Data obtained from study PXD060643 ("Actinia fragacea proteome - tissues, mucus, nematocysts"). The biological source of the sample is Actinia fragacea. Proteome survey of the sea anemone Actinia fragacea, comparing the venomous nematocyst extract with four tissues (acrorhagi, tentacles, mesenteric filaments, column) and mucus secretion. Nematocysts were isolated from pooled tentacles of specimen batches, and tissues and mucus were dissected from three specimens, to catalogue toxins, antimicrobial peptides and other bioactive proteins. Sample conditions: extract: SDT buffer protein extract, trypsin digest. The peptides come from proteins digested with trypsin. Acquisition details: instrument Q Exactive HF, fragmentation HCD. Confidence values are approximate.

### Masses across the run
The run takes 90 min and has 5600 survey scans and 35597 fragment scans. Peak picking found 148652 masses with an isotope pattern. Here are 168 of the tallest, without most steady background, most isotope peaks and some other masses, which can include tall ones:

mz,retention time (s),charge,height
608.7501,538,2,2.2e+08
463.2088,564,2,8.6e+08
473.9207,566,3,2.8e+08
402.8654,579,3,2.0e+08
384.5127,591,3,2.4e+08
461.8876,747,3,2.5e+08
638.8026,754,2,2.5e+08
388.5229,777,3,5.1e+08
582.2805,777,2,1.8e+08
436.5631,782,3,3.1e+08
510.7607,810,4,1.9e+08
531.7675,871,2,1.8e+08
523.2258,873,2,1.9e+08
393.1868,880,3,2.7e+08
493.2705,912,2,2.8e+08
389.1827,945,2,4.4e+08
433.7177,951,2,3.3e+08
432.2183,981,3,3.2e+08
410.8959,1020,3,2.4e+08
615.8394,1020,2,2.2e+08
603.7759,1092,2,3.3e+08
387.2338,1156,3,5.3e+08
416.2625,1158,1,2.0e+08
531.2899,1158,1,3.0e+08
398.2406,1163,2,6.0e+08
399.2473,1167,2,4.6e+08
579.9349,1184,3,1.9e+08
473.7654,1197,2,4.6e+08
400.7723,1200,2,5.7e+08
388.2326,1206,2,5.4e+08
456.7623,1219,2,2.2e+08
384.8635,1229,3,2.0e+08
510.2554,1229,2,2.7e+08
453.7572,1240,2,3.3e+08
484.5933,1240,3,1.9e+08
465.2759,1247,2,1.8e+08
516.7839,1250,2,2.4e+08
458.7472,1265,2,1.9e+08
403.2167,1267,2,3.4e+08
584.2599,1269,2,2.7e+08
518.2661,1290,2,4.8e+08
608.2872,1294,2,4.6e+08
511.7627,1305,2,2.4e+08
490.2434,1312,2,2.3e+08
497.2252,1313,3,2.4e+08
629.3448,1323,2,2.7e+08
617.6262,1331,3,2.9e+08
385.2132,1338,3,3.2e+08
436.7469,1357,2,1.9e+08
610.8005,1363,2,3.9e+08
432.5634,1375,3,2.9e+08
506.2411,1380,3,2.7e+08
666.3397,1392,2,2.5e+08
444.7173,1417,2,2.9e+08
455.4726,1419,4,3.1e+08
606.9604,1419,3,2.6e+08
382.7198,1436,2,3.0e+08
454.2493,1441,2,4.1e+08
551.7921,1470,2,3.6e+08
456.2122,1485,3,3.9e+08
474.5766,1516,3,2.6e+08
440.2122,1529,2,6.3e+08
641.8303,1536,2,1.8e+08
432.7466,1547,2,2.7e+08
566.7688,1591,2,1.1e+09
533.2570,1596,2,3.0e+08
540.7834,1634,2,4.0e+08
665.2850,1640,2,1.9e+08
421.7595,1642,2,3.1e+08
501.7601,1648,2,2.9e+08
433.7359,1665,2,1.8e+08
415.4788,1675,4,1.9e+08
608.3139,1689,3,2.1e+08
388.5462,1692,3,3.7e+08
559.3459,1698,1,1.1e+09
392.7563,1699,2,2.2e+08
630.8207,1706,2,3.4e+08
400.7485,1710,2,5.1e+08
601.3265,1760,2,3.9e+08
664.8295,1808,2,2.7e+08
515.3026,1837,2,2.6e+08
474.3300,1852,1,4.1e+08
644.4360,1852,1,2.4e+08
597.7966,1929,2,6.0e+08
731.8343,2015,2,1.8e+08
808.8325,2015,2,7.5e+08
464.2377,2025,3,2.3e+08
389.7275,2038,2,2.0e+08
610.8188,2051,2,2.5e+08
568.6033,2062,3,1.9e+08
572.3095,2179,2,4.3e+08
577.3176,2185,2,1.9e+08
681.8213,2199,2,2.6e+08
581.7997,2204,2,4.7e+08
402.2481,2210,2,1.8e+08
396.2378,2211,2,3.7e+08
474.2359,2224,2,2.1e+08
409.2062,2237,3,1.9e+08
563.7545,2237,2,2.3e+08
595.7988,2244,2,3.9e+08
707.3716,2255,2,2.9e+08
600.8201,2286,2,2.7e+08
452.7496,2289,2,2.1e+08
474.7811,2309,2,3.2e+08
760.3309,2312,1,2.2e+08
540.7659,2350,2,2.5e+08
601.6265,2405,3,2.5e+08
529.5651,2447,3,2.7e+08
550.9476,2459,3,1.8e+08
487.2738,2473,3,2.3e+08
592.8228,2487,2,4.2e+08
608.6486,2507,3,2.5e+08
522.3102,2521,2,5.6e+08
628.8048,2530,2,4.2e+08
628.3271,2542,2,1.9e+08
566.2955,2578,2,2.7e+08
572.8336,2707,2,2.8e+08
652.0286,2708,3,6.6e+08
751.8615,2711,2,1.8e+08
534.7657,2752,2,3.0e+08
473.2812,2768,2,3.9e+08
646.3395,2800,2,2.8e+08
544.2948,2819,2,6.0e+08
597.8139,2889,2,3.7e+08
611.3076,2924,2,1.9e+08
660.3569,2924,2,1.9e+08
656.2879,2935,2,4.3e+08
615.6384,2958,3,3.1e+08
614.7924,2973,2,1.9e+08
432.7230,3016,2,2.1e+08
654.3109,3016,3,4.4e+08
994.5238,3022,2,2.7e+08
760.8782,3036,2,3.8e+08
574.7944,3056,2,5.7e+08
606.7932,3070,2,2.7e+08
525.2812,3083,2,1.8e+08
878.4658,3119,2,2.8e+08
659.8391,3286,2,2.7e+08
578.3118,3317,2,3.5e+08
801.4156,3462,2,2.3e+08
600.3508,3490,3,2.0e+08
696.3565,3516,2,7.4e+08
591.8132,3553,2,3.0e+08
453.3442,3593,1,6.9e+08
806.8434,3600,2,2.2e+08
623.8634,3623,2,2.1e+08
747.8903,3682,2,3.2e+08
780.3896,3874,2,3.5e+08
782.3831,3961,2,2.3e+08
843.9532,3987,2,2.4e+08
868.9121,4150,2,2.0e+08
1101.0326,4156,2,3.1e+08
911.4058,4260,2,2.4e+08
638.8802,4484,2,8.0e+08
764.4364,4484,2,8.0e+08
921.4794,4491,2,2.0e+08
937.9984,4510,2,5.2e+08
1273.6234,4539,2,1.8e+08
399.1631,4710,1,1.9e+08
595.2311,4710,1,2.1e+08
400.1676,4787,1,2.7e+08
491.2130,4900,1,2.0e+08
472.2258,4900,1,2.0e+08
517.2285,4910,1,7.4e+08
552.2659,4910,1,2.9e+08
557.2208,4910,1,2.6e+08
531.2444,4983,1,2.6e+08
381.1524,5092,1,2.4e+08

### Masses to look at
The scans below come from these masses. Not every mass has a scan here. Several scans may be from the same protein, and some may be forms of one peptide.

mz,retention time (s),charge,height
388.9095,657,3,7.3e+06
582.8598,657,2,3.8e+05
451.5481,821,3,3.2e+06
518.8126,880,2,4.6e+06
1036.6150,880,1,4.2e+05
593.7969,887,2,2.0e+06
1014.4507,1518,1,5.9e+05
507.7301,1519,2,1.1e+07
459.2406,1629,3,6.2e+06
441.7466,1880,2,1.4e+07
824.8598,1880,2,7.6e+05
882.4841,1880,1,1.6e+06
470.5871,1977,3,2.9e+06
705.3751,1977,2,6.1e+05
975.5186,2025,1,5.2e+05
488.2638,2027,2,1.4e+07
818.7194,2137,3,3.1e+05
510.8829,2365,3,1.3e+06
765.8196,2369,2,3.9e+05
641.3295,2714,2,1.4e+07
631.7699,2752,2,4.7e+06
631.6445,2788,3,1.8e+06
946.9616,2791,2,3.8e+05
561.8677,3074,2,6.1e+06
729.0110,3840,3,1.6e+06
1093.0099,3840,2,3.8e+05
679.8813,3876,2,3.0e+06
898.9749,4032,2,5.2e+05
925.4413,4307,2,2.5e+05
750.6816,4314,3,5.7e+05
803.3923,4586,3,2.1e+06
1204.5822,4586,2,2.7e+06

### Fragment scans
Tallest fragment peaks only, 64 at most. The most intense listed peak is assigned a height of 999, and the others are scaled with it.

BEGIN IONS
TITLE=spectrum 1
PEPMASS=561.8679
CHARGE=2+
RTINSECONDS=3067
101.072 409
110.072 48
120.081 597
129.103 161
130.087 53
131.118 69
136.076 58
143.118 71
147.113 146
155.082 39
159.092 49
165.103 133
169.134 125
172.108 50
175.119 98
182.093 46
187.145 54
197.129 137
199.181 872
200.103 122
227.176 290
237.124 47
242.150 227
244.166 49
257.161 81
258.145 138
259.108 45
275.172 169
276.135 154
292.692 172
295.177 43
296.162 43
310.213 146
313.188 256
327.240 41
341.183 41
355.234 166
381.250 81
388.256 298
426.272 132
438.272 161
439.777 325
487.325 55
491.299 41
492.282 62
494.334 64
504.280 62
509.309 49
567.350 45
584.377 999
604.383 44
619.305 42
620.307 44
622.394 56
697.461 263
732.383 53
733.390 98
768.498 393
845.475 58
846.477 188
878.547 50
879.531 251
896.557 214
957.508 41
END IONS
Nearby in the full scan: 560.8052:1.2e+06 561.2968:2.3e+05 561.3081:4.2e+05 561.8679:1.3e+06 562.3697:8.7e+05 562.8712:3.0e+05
Peak annotations: 147.113: y1, 275.172: y2, 388.256: y3, 487.325: y4, 584.377: y5, 292.692: y5++, 697.461: y6, 768.498: y7, 896.557: y8, 227.176: b2, 355.234: b3, 426.272: b4, 129.103: y1-H2O, 130.087: y1-NH3, 257.161: y2-H2O, 258.145: y2-NH3, 567.350: y5-NH3, 879.531: y8-NH3, 199.181: a2, 327.240: a3, 169.134: internal PV-CO, 172.108: internal QA-CO, 197.129: internal PV, 200.103: internal QA, 242.150: internal LQ, 310.213: internal LPV, 313.188: internal LQA, 381.250: internal ALPV, 438.272: internal PVLQ, 101.072: imm. Q
Peptide: LLQALPVLQK
Chance of being right: 0.99
Other possibilities: nothing close

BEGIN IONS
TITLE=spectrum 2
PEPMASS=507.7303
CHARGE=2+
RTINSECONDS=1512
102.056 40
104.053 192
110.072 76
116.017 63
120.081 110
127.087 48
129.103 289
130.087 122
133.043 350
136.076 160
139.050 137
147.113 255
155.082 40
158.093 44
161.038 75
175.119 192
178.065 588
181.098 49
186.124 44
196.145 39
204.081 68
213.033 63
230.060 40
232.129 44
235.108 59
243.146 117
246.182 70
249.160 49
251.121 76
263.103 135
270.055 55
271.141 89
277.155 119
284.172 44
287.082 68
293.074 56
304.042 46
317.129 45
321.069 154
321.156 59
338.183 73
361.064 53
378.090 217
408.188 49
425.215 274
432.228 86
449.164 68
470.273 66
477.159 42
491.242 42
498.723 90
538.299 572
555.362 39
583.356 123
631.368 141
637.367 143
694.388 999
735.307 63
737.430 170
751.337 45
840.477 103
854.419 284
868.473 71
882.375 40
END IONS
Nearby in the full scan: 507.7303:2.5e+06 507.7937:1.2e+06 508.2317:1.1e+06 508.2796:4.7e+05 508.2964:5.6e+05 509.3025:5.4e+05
Peak annotations: 175.119: y1, 338.183: y2, 425.215: y3, 538.299: y4, 637.367: y5, 694.388: y6, 854.419: y7, 321.069: b2, 378.090: b3, 477.159: b4, 158.093: y1-NH3, 321.156: y2-NH3, 408.188: y3-NH3, 133.043: a1, 293.074: a2, 449.164: a4, 498.723: precursor-H2O++, 317.129: internal C(+57.02)GV, 136.076: imm. Y
Peptide: C(+57.02)C(+57.02)GVLSYR
Chance of being right: 0.99
Other possibilities: nothing close

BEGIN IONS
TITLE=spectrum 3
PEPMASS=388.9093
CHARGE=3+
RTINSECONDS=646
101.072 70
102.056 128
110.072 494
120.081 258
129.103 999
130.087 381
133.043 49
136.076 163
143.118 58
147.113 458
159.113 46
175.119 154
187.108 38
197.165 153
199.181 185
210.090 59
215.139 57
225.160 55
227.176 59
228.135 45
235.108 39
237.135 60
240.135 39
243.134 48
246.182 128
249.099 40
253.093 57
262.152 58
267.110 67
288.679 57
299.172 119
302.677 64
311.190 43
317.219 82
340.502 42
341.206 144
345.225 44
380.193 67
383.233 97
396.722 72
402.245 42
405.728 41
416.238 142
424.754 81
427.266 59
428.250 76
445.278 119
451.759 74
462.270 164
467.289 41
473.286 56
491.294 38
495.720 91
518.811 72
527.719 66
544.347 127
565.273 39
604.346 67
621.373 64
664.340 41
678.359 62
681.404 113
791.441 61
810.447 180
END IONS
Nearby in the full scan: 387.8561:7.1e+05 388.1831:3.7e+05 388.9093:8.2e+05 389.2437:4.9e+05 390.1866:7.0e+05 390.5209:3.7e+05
Peak annotations: 147.113: y1, 246.182: y2, 317.219: y3, 159.113: y3++, 445.278: y4, 544.347: y5, 681.404: y6, 341.206: y6++, 810.447: y7, 405.728: y7++, 462.270: y8++, 518.811: y9++, 621.373: b5, 311.190: b5++, 424.754: b7++, 129.103: y1-H2O, 130.087: y1-NH3, 427.266: y4-H2O, 428.250: y4-NH3, 396.722: y7-H2O++, 225.160: b2-NH3, 467.289: b4-NH3, 604.346: b5-NH3, 302.677: b5-NH3++, 416.238: b7-NH3++, 451.759: b8-NH3++, 383.233: precursor-NH3+++, 199.181: internal II-CO, 215.139: internal IE-CO, 227.176: internal II, 228.135: internal VQ, 237.135: internal HV, 243.134: internal IE, 249.099: internal EH-H2O, 267.110: internal EH, 299.172: internal VQA, 380.193: internal IEH, 101.072: imm. Q, 102.056: imm. E, 110.072: imm. H
Peptide: KIIEHVQAVK
Chance of being right: 0.99
Other possibilities: nothing close

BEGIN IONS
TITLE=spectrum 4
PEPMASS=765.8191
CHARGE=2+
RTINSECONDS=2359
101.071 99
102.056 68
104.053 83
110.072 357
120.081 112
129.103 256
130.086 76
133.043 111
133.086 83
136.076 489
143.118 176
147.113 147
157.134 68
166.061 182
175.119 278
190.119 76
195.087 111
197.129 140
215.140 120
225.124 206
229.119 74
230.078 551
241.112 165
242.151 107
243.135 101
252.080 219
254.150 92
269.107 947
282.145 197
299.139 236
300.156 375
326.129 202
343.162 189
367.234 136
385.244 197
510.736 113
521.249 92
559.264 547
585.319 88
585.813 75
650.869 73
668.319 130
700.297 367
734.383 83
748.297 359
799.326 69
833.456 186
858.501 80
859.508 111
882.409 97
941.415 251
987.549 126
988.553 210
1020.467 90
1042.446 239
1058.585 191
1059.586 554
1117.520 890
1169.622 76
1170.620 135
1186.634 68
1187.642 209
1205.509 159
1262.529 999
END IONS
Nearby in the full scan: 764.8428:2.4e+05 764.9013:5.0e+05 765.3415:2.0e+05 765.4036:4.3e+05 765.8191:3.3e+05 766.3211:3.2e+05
Peak annotations: 175.119: y1, 521.249: y4, 668.319: y5, 882.409: y7, 1042.446: y8, 1205.509: y9, 1262.529: y10, 700.297: y11++, 269.107: b2, 326.129: b3, 241.112: a2, 104.053: imm. M, 110.072: imm. H, 120.081: imm. F, 133.043: imm. C(cam), 136.076: imm. Y
Peptide: MHGYC(+57.02)DVFSVC(+57.02)R
Chance of being right: 0.99
Other possibilities: nothing close

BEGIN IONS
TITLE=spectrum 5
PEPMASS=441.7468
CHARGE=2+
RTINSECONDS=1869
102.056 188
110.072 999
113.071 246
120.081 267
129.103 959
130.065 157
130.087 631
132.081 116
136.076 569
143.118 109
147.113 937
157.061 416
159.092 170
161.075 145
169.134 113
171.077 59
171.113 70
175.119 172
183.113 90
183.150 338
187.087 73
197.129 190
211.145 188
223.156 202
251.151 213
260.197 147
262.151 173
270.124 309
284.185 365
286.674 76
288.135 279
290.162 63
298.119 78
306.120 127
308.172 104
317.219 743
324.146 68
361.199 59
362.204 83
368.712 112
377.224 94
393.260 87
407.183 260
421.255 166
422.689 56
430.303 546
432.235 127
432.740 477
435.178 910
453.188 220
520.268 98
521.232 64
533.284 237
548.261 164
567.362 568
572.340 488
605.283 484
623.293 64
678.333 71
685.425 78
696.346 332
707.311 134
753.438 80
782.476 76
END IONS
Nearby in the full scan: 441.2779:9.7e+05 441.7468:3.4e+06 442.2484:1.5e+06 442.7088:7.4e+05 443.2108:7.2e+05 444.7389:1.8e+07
Peak annotations: 147.113: y1, 260.197: y2, 317.219: y3, 430.303: y4, 567.362: y5, 284.185: y5++, 753.438: y6, 377.224: y6++, 453.188: b3, 623.293: b5, 129.103: y1-H2O, 130.087: y1-NH3, 368.712: y6-NH3++, 298.119: b2-H2O, 435.178: b3-H2O, 548.261: b4-H2O, 605.283: b5-H2O, 102.056: a1, 288.135: a2, 432.740: precursor-H2O++, 143.118: internal IG-CO, 171.113: internal IG, 223.156: internal HI-CO, 251.151: internal HI, 308.172: internal HIG, 324.146: internal WH, 421.255: internal HIGL, 110.072: imm. H, 159.092: imm. W
Peptide: EWHIGLK
Chance of being right: 0.99
Other possibilities: nothing close

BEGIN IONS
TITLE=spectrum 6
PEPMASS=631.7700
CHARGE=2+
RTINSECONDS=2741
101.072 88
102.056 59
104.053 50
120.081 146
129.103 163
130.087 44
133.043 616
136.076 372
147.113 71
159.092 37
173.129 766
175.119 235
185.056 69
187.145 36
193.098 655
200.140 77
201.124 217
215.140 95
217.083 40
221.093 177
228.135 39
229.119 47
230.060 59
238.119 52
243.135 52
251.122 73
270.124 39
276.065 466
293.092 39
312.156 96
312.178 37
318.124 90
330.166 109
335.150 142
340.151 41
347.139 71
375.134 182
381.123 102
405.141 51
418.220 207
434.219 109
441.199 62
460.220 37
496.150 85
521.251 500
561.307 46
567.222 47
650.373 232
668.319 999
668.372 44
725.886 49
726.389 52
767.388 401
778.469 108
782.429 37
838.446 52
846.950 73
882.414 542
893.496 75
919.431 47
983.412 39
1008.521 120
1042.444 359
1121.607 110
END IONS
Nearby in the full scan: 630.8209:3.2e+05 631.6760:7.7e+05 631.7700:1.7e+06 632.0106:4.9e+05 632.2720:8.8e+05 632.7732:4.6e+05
Against scan 4, the neutral mass is about 268.10 Da lighter. The peaks in common include scan 4's y1, y4, y5, y7 and y8.
Peak annotations: 175.119: y1, 335.150: y2, 434.219: y3, 521.251: y4, 668.319: y5, 767.388: y6, 882.414: y7, 1042.444: y8, 221.093: b2, 381.123: b3, 496.150: b4, 318.124: y2-NH3, 193.098: a2, 276.065: internal C(+57.02)D, 347.139: internal SVC(+57.02), 375.134: internal C(+57.02)DV, 120.081: imm. F, 133.043: imm. C(cam), 136.076: imm. Y
Peptide: GYC(+57.02)DVFSVC(+57.02)R
Chance of being right: 0.99
Other possibilities: nothing close

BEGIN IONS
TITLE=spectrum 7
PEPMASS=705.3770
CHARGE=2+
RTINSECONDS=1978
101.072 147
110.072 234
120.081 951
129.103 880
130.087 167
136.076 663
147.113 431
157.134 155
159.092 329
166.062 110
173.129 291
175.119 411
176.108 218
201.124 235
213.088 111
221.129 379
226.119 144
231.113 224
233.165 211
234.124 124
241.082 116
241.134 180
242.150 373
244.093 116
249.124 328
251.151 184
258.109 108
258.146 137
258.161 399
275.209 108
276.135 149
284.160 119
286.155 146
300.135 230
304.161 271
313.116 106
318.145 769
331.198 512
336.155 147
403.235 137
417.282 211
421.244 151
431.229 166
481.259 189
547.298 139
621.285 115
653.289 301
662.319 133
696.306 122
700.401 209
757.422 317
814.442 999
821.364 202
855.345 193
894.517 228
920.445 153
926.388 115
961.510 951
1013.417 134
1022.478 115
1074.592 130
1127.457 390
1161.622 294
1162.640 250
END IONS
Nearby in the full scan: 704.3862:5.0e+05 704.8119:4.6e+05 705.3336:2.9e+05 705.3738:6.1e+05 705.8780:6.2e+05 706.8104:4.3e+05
Peak annotations: 147.113: y1, 275.209: y2, 417.282: y4, 700.401: y7, 757.422: y8, 814.442: y9, 961.510: y10, 481.259: y10++, 1074.592: y11, 1161.622: y12, 249.124: b2, 336.155: b3, 129.103: y1-H2O, 130.087: y1-NH3, 231.113: b2-H2O, 318.145: b3-H2O, 431.229: b4-H2O, 221.129: a2, 173.129: internal SL-CO, 201.124: internal SL, 258.109: internal GEA, 120.081: imm. F
Peptide: FTSLFGGPGEAAKK
Chance of being right: 0.99
Other possibilities: nothing close

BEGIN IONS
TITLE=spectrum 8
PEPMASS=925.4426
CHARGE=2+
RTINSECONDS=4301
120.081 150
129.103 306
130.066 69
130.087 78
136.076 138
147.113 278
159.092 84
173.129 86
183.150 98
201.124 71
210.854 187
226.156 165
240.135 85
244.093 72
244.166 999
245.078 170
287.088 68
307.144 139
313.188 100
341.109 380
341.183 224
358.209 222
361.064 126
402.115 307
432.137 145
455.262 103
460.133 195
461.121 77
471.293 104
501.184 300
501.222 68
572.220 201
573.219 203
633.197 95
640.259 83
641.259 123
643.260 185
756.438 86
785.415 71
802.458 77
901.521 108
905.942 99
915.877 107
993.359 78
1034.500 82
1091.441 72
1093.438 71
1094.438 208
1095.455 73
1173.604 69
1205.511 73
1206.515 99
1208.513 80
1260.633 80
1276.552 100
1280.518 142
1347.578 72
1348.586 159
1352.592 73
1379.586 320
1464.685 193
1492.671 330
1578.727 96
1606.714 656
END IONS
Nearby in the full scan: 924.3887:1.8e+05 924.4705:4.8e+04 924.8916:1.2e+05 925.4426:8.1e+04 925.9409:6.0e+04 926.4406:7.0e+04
Peak annotations: 147.113: y1, 244.166: y2, 358.209: y3, 471.293: y4, 756.438: y6, 361.064: b3, 460.133: b4, 573.219: b5, 1094.438: b9, 1280.518: b10, 1379.586: b11, 1492.671: b12, 1606.714: b13, 129.103: y1-H2O, 130.087: y1-NH3, 226.156: y2-H2O, 341.183: y3-NH3, 1173.604: y9-NH3, 1260.633: y10-NH3, 432.137: a4, 1464.685: a12, 1578.727: a13, 173.129: internal LS-CO, 201.124: internal LS, 136.076: imm. Y, 159.092: imm. W
Peptide: C(+39.99)C(+57.02)GVLSYRDWVLNPK
Chance of being right: 0.75
Other possibilities: nothing close

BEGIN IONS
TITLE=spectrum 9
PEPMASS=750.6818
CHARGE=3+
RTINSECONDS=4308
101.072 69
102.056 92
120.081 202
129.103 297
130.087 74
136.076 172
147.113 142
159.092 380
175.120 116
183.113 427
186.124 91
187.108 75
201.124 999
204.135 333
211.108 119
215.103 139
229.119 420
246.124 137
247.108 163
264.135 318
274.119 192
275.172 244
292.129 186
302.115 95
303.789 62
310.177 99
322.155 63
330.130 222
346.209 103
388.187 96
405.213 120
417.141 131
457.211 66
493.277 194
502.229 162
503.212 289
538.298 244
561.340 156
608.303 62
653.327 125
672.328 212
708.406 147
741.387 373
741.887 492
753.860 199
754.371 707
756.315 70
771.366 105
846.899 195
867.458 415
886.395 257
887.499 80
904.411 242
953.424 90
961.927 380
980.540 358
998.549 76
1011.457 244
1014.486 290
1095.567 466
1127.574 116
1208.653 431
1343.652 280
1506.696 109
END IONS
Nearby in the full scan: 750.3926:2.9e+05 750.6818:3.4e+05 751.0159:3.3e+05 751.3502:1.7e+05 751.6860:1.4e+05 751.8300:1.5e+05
Peak annotations: 147.113: y1, 204.135: y2, 275.172: y3, 346.209: y4, 493.277: y5, 608.303: y6, 771.366: y7, 886.395: y8, 1014.486: y9, 1127.574: y10, 1343.652: y12, 672.328: y12++, 753.860: y13++, 846.899: y14++, 904.411: y15++, 961.927: y16++, 1011.457: y17++, 229.119: b2, 129.103: y1-H2O, 130.087: y1-NH3, 186.124: y2-H2O, 187.108: y2-NH3, 211.108: b2-H2O, 310.177: b3-H2O, 102.056: a1, 201.124: a2, 215.103: internal VD, 274.119: internal DW-CO, 302.115: internal DW, 330.130: internal VDD, 417.141: internal DDW, 120.081: imm. F, 136.076: imm. Y, 159.092: imm. W
Peptide: EVVDDWYSEIKDYDFAAGK
Chance of being right: 0.99
Other possibilities: nothing close

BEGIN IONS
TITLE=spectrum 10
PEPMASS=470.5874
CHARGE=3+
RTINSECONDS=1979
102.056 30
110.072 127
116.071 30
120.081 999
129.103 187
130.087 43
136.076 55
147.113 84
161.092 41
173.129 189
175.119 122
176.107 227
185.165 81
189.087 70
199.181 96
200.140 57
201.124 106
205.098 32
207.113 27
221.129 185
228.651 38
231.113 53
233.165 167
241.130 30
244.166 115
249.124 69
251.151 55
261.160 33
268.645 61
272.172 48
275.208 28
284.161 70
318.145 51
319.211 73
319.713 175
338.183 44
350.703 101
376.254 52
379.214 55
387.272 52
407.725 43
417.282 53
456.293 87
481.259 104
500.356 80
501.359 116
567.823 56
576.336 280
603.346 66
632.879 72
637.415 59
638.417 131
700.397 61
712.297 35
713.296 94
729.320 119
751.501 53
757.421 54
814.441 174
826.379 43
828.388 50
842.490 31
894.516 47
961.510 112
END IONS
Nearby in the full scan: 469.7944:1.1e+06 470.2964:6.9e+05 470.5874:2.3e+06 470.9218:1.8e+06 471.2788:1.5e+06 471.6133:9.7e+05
Same neutral mass as scan 7, in a different charge state and at about the same time. Recurring here: that scan's y1, y2, y4, y7, y8, y9, y10 and y10++.
Peak annotations: 147.113: y1, 275.208: y2, 417.282: y4, 603.346: y6, 700.397: y7, 350.703: y7++, 757.421: y8, 379.214: y8++, 814.441: y9, 407.725: y9++, 961.510: y10, 481.259: y10++, 249.124: b2, 129.103: y1-H2O, 130.087: y1-NH3, 231.113: b2-H2O, 318.145: b3-H2O, 221.129: a2, 102.056: imm. E, 120.081: imm. F
Peptide: FTSLFGGPGEAAKK
Chance of being right: 0.99
Other possibilities: nothing close

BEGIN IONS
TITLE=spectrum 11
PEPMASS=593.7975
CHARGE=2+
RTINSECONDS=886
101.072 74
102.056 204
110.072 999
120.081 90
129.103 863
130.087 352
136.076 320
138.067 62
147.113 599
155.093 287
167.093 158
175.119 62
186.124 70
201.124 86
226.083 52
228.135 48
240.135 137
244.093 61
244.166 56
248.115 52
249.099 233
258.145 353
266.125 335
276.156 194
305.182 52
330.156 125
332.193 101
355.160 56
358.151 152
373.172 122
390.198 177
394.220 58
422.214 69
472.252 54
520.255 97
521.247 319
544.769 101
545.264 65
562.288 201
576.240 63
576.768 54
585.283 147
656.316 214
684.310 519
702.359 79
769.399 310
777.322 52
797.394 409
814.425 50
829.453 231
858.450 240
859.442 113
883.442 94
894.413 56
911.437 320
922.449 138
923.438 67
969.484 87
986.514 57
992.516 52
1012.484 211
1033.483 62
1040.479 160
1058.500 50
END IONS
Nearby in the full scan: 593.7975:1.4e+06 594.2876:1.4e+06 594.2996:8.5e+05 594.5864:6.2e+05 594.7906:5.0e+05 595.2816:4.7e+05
Peak annotations: 147.113: y1, 276.156: y2, 390.198: y3, 521.247: b4, 684.310: b5, 797.394: b6, 911.437: b7, 1040.479: b8, 129.103: y1-H2O, 130.087: y1-NH3, 258.145: y2-H2O, 373.172: y3-NH3, 894.413: b7-NH3, 656.316: a5, 769.399: a6, 883.442: a7, 1012.484: a8, 585.283: precursor-NH3++, 102.056: imm. E, 136.076: imm. Y
Peptide: RYSNYLNEK
Chance of being right: 0.99
Other possibilities: nothing close

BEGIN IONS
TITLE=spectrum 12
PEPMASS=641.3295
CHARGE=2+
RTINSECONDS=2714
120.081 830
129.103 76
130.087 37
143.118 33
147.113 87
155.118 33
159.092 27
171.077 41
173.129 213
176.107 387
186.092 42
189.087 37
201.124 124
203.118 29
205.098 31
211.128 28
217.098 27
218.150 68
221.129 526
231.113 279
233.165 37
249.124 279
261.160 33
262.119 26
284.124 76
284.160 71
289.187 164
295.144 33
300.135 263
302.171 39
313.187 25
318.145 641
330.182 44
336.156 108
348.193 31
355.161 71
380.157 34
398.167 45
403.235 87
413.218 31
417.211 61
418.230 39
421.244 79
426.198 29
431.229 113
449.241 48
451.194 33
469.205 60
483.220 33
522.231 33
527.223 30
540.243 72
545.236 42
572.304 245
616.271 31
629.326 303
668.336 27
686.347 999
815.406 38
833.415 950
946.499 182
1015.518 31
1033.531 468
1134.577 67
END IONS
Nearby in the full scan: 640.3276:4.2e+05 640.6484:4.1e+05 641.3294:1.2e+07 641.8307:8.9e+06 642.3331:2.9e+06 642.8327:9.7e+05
Against scan 7, the neutral mass is about 128.09 Da lighter. The peaks in common include that scan's b2, b3 and y1. Shifted by that mass: that scan's y4 to 289.187 (y3 here), y7 to 572.304 (y6 here), y8 to 629.326 (y7 here), y9 to 686.347 (y8 here), y10 to 833.415 (y9 here).
Peak annotations: 147.113: y1, 218.150: y2, 289.187: y3, 418.230: y4, 572.304: y6, 629.326: y7, 686.347: y8, 833.415: y9, 417.211: y9++, 946.499: y10, 1033.531: y11, 1134.577: y12, 249.124: b2, 336.156: b3, 449.241: b4, 129.103: y1-H2O, 130.087: y1-NH3, 201.124: y2-NH3, 668.336: y8-H2O, 815.406: y9-H2O, 1015.518: y11-H2O, 231.113: b2-H2O, 318.145: b3-H2O, 431.229: b4-H2O, 221.129: a2, 421.244: a4, 171.077: internal TS-H2O, 189.087: internal TS, 205.098: internal FG, 233.165: internal LF-CO, 261.160: internal LF, 262.119: internal FGG, 284.124: internal PGE, 284.160: internal TSL-H2O, 302.171: internal TSL, 330.182: internal SLF-H2O, 348.193: internal SLF, 355.161: internal PGEA, 426.198: internal PGEAA, 120.081: imm. F
Peptide: FTSLFGGPGEAAK
Chance of being right: 0.99
Other possibilities: nothing close

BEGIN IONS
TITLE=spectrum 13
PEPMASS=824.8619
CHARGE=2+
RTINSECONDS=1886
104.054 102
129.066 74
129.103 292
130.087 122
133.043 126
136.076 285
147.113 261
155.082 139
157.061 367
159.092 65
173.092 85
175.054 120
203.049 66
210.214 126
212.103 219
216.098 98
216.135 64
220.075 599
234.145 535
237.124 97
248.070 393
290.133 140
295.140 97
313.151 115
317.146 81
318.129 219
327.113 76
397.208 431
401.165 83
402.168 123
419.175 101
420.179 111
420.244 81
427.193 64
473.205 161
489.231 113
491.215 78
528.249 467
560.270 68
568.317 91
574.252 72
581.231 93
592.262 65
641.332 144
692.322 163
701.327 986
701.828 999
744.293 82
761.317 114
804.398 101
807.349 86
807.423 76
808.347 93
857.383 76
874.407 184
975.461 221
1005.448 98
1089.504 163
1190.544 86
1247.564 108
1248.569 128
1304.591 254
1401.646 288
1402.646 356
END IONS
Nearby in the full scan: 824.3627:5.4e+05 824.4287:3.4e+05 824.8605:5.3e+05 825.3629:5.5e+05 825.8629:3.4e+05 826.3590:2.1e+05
Peak annotations: 147.113: y1, 234.145: y2, 397.208: y3, 528.249: y4, 641.332: y5, 804.398: y6, 975.461: y8, 1089.504: y9, 1190.544: y10, 1247.564: y11, 1304.591: y12, 1401.646: y13, 701.327: y13++, 248.070: b2, 129.103: y1-H2O, 130.087: y1-NH3, 216.135: y2-H2O, 692.322: y13-H2O++, 327.113: b3-H2O, 133.043: a1, 220.075: a2, 155.082: internal PG, 212.103: internal PGG, 216.098: internal TN, 313.151: internal PGGT, 427.193: internal PGGTN, 104.054: imm. M, 136.076: imm. Y, 701.828: y13++ isotope, 1248.569: y11 isotope, 1402.646: y13 isotope
Peptide: C(+57.02)SPGGTNGNYIMYSK
Chance of being right: 0.99
Other possibilities: nothing close

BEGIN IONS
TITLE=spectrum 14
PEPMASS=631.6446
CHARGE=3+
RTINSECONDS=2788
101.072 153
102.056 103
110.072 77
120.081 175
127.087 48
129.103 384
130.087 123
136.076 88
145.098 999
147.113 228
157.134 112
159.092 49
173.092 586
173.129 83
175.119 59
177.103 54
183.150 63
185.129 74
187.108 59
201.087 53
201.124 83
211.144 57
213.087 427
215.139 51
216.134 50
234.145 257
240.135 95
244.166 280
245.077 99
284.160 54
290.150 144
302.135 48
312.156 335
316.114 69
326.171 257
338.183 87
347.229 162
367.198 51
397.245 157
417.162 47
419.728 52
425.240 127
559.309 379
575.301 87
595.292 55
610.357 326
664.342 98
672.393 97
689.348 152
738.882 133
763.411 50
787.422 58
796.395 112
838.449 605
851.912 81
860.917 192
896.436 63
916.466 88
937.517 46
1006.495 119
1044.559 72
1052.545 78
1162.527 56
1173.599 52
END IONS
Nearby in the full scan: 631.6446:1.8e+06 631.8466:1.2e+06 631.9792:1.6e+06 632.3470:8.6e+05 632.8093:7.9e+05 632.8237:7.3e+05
Peak annotations: 147.113: y1, 234.145: y2, 347.229: y3, 559.309: y5, 672.393: y6, 787.422: y7, 916.466: y8, 1044.559: y9, 1173.599: y10, 689.348: y12++, 738.882: y13++, 796.395: y14++, 860.917: y15++, 896.436: y16++, 173.092: b2, 302.135: b3, 417.162: b4, 129.103: y1-H2O, 130.087: y1-NH3, 216.134: y2-H2O, 851.912: y15-H2O++, 145.098: a2, 173.129: internal LS-CO, 183.150: internal IP-CO, 201.087: internal AE, 201.124: internal LS, 211.144: internal IP, 213.087: internal PD, 245.077: internal ED, 316.114: internal AED, 326.171: internal DIP, 102.056: imm. E, 120.081: imm. F
Peptide: TAEDVGFEKEDIPDLSK
Chance of being right: 0.99
Other possibilities: nothing close

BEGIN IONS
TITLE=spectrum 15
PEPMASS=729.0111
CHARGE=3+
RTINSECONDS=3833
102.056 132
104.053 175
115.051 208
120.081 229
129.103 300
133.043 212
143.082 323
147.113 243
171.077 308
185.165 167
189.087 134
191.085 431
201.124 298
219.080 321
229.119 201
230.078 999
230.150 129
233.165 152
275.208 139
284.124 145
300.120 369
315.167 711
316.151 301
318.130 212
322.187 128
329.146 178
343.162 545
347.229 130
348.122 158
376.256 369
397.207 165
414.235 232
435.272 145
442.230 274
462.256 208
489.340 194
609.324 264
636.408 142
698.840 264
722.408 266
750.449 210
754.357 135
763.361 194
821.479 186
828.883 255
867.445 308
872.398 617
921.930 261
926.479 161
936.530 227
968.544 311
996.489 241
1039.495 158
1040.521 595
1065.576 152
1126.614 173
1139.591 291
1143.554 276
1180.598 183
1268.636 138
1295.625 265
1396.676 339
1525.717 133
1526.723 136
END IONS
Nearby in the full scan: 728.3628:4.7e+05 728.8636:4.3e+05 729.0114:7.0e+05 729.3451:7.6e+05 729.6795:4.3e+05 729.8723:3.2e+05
Peak annotations: 147.113: y1, 1180.598: y9, 1295.625: y10, 1396.676: y11, 698.840: y11++, 1525.717: y12, 763.361: y12++, 828.883: y13++, 872.398: y14++, 921.930: y15++, 115.051: b2, 230.078: b3, 343.162: b4, 442.230: b5, 129.103: y1-H2O, 754.357: y12-H2O++, 315.167: a4, 414.235: a5, 348.122: internal SME, 102.056: imm. E, 104.053: imm. M, 120.081: imm. F, 1526.723: y12 isotope
Peptide: GGDLVSMETDGEWTFLK(+57.02)DK
Chance of being right: 0.65
Other possibilities: GGDLVSMETDGE(+57.02)WTFLKDK 0.05
The fragments leave the site open.

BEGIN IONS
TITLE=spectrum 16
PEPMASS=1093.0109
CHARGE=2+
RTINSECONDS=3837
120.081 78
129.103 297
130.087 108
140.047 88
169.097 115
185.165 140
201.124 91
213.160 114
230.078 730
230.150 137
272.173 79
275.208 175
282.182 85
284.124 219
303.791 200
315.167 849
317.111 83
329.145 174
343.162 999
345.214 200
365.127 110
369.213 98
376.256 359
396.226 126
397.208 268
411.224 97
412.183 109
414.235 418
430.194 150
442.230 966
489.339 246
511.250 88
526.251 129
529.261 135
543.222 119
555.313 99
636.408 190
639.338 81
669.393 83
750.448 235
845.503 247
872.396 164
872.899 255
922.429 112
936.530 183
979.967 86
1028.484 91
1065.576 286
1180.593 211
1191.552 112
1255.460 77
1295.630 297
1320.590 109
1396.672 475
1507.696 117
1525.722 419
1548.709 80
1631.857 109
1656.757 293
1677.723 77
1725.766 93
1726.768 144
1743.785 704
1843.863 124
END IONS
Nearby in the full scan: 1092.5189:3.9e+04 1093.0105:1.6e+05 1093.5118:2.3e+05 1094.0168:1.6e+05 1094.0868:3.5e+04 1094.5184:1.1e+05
Peak annotations: 1180.593: y9, 1295.630: y10, 1396.672: y11, 1525.722: y12, 1656.757: y13, 1743.785: y14, 872.396: y14++, 230.078: b3, 343.162: b4, 442.230: b5, 529.261: b6, 129.103: y1-H2O, 130.087: y1-NH3, 1507.696: y12-H2O, 1725.766: y14-H2O, 1726.768: y14-NH3, 511.250: b6-H2O, 315.167: a4, 414.235: a5, 185.165: internal LV-CO, 213.160: internal LV, 120.081: imm. F, 872.899: y14++ isotope
Peptide: GGDLVSMETDGEWTFLK(+57.02)DK
Chance of being right: 0.35
Other possibilities: nothing close

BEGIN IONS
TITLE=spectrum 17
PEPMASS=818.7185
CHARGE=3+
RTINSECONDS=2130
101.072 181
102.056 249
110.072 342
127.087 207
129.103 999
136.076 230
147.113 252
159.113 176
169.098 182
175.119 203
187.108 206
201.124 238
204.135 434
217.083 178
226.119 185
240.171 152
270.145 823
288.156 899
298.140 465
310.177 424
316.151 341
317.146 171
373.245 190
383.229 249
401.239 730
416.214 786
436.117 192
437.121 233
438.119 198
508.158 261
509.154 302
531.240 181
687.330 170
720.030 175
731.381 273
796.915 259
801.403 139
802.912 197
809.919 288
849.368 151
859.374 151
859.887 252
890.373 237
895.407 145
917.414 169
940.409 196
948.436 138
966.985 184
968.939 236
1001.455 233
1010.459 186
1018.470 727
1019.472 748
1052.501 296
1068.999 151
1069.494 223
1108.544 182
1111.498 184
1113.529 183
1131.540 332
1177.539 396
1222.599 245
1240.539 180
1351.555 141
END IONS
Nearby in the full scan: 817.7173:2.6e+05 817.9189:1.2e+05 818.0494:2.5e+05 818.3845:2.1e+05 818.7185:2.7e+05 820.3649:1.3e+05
Peak annotations: 147.113: y1, 204.135: y2, 416.214: y4, 531.240: y5, 940.409: y9, 859.374: y16++, 187.108: b2, 316.151: b3, 1018.470: b19++, 129.103: y1-H2O, 1010.459: y19-NH3++, 169.098: b2-H2O, 298.140: b3-H2O, 159.113: a2, 288.156: a3, 101.072: imm. Q, 102.056: imm. E, 110.072: imm. H
Peptide: VSEVTFAHELGHGFGSQHDPDGK picked at isotope +3
Chance of being right: 0.50
Other possibilities: VSEVTFAHELGHGFGSQ(+0.98)HDPDGK picked at isotope +2 0.40
The extra dalton could be deamidation or an isotope peak.

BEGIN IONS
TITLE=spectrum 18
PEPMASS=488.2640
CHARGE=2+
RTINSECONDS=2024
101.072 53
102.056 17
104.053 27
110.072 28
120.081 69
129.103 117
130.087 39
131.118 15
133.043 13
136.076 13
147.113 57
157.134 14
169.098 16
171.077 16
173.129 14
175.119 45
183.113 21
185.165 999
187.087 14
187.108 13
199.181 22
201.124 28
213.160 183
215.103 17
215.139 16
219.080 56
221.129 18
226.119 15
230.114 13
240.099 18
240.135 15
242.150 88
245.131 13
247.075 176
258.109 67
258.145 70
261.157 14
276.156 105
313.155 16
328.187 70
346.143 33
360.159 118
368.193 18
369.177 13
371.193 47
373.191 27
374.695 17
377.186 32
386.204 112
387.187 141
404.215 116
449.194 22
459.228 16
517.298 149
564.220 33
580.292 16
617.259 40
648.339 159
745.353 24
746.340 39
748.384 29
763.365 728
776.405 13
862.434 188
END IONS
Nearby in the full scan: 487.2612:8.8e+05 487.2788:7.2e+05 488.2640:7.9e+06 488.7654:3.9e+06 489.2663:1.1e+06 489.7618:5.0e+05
Peak annotations: 147.113: y1, 276.156: y2, 404.215: y3, 517.298: y4, 648.339: y5, 763.365: y6, 862.434: y7, 213.160: b2, 328.187: b3, 459.228: b4, 129.103: y1-H2O, 130.087: y1-NH3, 258.145: y2-H2O, 386.204: y3-H2O, 387.187: y3-NH3, 745.353: y6-H2O, 746.340: y6-NH3, 185.165: a2, 187.108: internal VD-CO, 215.103: internal VD, 219.080: internal DM-CO, 230.114: internal QE-CO, 240.099: internal QE-H2O, 242.150: internal LQ, 245.131: internal ML, 247.075: internal DM, 258.109: internal QE, 346.143: internal VDM, 360.159: internal DML, 371.193: internal LQE, 373.191: internal MLQ, 101.072: imm. Q, 102.056: imm. E, 104.053: imm. M
Peptide: LVDMLQEK
Chance of being right: 0.99
Other possibilities: nothing close

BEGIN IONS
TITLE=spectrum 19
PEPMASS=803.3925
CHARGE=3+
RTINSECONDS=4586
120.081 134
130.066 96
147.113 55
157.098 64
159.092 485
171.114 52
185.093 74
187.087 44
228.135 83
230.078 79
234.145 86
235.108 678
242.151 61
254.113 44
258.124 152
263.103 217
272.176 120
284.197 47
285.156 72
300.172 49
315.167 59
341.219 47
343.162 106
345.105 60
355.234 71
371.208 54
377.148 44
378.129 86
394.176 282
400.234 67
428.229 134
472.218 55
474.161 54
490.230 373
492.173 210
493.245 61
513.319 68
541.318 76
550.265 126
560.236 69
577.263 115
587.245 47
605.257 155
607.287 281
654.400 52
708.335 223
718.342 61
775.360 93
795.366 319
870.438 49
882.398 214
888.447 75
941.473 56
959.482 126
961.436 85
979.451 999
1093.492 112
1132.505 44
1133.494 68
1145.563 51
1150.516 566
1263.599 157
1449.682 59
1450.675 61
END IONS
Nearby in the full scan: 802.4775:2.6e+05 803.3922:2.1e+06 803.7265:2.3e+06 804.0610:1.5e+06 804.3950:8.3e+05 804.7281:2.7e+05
Peak annotations: 147.113: y1, 234.145: y2, 394.176: y3, 493.245: y4, 550.265: y5, 607.287: y6, 708.335: y7, 795.366: y8, 882.398: y9, 979.451: y10, 490.230: y10++, 1093.492: y11, 1150.516: y12, 1263.599: y13, 1449.682: y14, 263.103: b2, 378.129: b3, 492.173: b5, 605.257: b6, 718.342: b7, 775.360: b8, 888.447: b9, 959.482: b10, 1145.563: b11, 377.148: y3-NH3, 961.436: y10-H2O, 1132.505: y12-H2O, 1133.494: y12-NH3, 474.161: b5-H2O, 587.245: b6-H2O, 870.438: b9-H2O, 941.473: b10-H2O, 235.108: a2, 577.263: a6, 157.098: internal GV, 171.114: internal GI, 185.093: internal PS, 228.135: internal GGI, 230.078: internal DGG, 242.151: internal GLA, 258.124: internal AW, 272.176: internal WI-CO, 284.197: internal GIL, 285.156: internal IGN, 300.172: internal WI, 315.167: internal TGGV, 341.219: internal GGIL, 343.162: internal DGGI, 355.234: internal LGLA, 371.208: internal LAW, 428.229: internal GLAW, 120.081: imm. F, 159.092: imm. W, 1450.675: y14 isotope
Peptide: DFDGGILGLAWIGNPSSTGGVC(+57.02)SK
Chance of being right: 0.99
Other possibilities: nothing close

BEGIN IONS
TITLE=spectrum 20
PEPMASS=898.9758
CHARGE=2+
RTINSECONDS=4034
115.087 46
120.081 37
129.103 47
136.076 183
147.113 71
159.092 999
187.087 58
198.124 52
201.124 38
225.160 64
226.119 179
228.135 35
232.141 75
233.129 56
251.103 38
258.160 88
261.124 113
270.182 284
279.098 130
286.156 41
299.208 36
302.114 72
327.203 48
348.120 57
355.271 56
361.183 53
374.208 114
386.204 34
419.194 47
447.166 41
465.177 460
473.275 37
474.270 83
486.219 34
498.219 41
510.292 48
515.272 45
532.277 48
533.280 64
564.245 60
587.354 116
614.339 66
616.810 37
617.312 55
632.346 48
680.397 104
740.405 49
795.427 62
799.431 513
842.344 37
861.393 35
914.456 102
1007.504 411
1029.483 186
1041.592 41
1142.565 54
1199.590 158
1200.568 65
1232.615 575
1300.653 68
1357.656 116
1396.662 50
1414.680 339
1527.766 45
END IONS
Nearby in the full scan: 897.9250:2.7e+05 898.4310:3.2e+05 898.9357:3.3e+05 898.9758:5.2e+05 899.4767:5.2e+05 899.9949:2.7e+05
Peak annotations: 232.141: y2, 361.183: y3, 474.270: y4, 587.354: y5, 799.431: y7, 914.456: y8, 1029.483: y9, 1142.565: y10, 1199.590: y11, 1300.653: y12, 1357.656: y13, 1414.680: y14, 1527.766: y15, 270.182: b3, 1396.662: y14-H2O, 129.103: a2, 228.135: internal IGG
Peptide: VGIIGGTGIDDPDILEGR
Chance of being right: 0.99
Other possibilities: nothing close

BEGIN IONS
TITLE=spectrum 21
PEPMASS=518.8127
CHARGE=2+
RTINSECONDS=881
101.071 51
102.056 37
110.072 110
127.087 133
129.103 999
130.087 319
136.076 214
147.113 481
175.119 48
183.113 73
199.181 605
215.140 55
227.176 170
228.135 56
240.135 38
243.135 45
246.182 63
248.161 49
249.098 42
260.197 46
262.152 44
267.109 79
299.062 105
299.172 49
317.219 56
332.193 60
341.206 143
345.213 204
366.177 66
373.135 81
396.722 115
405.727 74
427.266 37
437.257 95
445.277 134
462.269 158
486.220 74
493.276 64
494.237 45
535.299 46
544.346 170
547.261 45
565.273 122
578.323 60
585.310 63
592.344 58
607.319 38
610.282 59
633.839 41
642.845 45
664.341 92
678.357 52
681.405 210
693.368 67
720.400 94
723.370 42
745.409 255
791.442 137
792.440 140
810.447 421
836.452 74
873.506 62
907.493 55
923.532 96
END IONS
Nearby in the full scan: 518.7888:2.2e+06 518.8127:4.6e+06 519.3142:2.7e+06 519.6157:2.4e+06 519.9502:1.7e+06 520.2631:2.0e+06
Compared with scan 3, the neutral mass is about 128.10 Da lighter. The peaks in common include scan 3's y3, y4, y5, y6, y6++, y7, y7++ and y8++. Moved by the same mass: scan 3's b5 to 493.276 (b4 here).
Peak annotations: 147.113: y1, 246.182: y2, 317.219: y3, 445.277: y4, 544.346: y5, 681.405: y6, 341.206: y6++, 810.447: y7, 405.727: y7++, 923.532: y8, 462.269: y8++, 227.176: b2, 493.276: b4, 592.344: b5, 720.400: b6, 791.442: b7, 129.103: y1-H2O, 130.087: y1-NH3, 427.266: y4-H2O, 792.440: y7-H2O, 396.722: y7-H2O++, 199.181: a2, 215.140: internal IE-CO, 228.135: internal VQ, 243.135: internal IE, 249.098: internal EH-H2O, 267.109: internal EH, 299.172: internal VQA, 366.177: internal EHV, 494.237: internal EHVQ, 101.071: imm. Q, 102.056: imm. E, 110.072: imm. H
Peptide: IIEHVQAVK
Chance of being right: 0.99
Other possibilities: nothing close

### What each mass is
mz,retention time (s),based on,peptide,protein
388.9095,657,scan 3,KIIEHVQAVK,ADAM10 endopeptidase (A0A6P8HQW9)
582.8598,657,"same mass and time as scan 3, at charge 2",KIIEHVQAVK,ADAM10 endopeptidase (A0A6P8HQW9)
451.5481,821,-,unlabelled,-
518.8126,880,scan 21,IIEHVQAVK,ADAM10 endopeptidase (A0A6P8HQW9)
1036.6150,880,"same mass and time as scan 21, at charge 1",IIEHVQAVK,ADAM10 endopeptidase (A0A6P8HQW9)
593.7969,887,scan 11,RYSNYLNEK,Phosphatidylinositol-binding clathrin assembly protein LAP-like (A0A6P8HNZ9)
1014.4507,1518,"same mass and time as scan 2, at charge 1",C(+57.02)C(+57.02)GVLSYR,Tetraspanin (A0A6P8J6P9)
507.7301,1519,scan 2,C(+57.02)C(+57.02)GVLSYR,Tetraspanin (A0A6P8J6P9)
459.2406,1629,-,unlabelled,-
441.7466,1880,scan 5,EWHIGLK,Uncharacterized protein LOC116291892 isoform X2 (A0A6P8HJE1)
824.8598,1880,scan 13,C(+57.02)SPGGTNGNYIMYSK,ADAM10 endopeptidase (A0A6P8HQW9)
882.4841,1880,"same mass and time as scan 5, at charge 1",EWHIGLK,Uncharacterized protein LOC116291892 isoform X2 (A0A6P8HJE1)
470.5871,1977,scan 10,FTSLFGGPGEAAKK,ADAM10 endopeptidase (A0A6P8HQW9)
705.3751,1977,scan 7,FTSLFGGPGEAAKK,ADAM10 endopeptidase (A0A6P8HQW9)
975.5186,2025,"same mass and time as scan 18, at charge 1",LVDMLQEK,Tetraspanin (A0A6P8J6P9)
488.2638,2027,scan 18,LVDMLQEK,Tetraspanin (A0A6P8J6P9)
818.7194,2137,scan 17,VSEVTFAHELGHGFGSQHDPDGK picked at isotope +3 (uncertain),ADAM10 endopeptidase (A0A6P8HQW9)
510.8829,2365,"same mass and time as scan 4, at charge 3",MHGYC(+57.02)DVFSVC(+57.02)R,ADAM10 endopeptidase (A0A6P8HQW9)
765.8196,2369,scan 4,MHGYC(+57.02)DVFSVC(+57.02)R,ADAM10 endopeptidase (A0A6P8HQW9)
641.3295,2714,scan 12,FTSLFGGPGEAAK,ADAM10 endopeptidase (A0A6P8HQW9)
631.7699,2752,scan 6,GYC(+57.02)DVFSVC(+57.02)R,ADAM10 endopeptidase (A0A6P8HQW9)
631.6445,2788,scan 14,TAEDVGFEKEDIPDLSK,Phosphatidylinositol-binding clathrin assembly protein LAP-like (A0A6P8HNZ9)
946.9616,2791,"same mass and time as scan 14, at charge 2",TAEDVGFEKEDIPDLSK,Phosphatidylinositol-binding clathrin assembly protein LAP-like (A0A6P8HNZ9)
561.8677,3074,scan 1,LLQALPVLQK,Phosphatidylinositol-binding clathrin assembly protein LAP-like (A0A6P8HNZ9)
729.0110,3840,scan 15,GGDLVSMETDGEWTFLK(+57.02)DK (uncertain),"Uncharacterized protein LOC116291892 isoform X2 (A0A6P8HJE1), if the peptide is right"
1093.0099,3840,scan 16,GGDLVSMETDGEWTFLK(+57.02)DK (only a guess),"Uncharacterized protein LOC116291892 isoform X2 (A0A6P8HJE1), if the peptide is right"
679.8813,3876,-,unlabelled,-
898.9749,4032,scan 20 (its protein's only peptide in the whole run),VGIIGGTGIDDPDILEGR,S-methyl-5'-thioadenosine phosphorylase (A0A6P8I522) (rests on one peptide)
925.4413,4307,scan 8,C(+39.99)C(+57.02)GVLSYRDWVLNPK (uncertain),"Tetraspanin (A0A6P8J6P9), if the peptide is right"
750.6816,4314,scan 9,EVVDDWYSEIKDYDFAAGK,Uncharacterized protein LOC116291892 isoform X2 (A0A6P8HJE1)
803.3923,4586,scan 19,DFDGGILGLAWIGNPSSTGGVC(+57.02)SK,ADAM10 endopeptidase (A0A6P8HQW9)
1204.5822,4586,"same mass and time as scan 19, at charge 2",DFDGGILGLAWIGNPSSTGGVC(+57.02)SK,ADAM10 endopeptidase (A0A6P8HQW9)

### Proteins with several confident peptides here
- Scans 1, 11 and 14: 3 peptides of Phosphatidylinositol-binding clathrin assembly protein LAP-like (LOC116291322, A0A6P8HNZ9, Actinia tenebrosa). These scans cover residues 123-131, 162-171 and 251-267 of its 642 residues.
- Scans 2 and 18: 2 peptides of Tetraspanin (LOC116307442, A0A6P8J6P9, Actinia tenebrosa). These scans cover residues 136-143 and 146-153 of its 245 residues. Scan 8 may belong here too.
- Scans 3, 4, 6, 7, 10, 12, 13, 17, 19 and 21: 9 peptides of ADAM10 endopeptidase (LOC116291980, A0A6P8HQW9, Actinia tenebrosa). These scans cover residues 216-238, 309-332, 362-399 and 611-622 of its 723 residues.
- Scans 5 and 9: 2 peptides of Uncharacterized protein LOC116291892 isoform X2 (LOC116291892, A0A6P8HJE1, Actinia tenebrosa). These scans cover residues 272-290 and 455-461 of its 925 residues. Scans 15 and 16 may belong here too.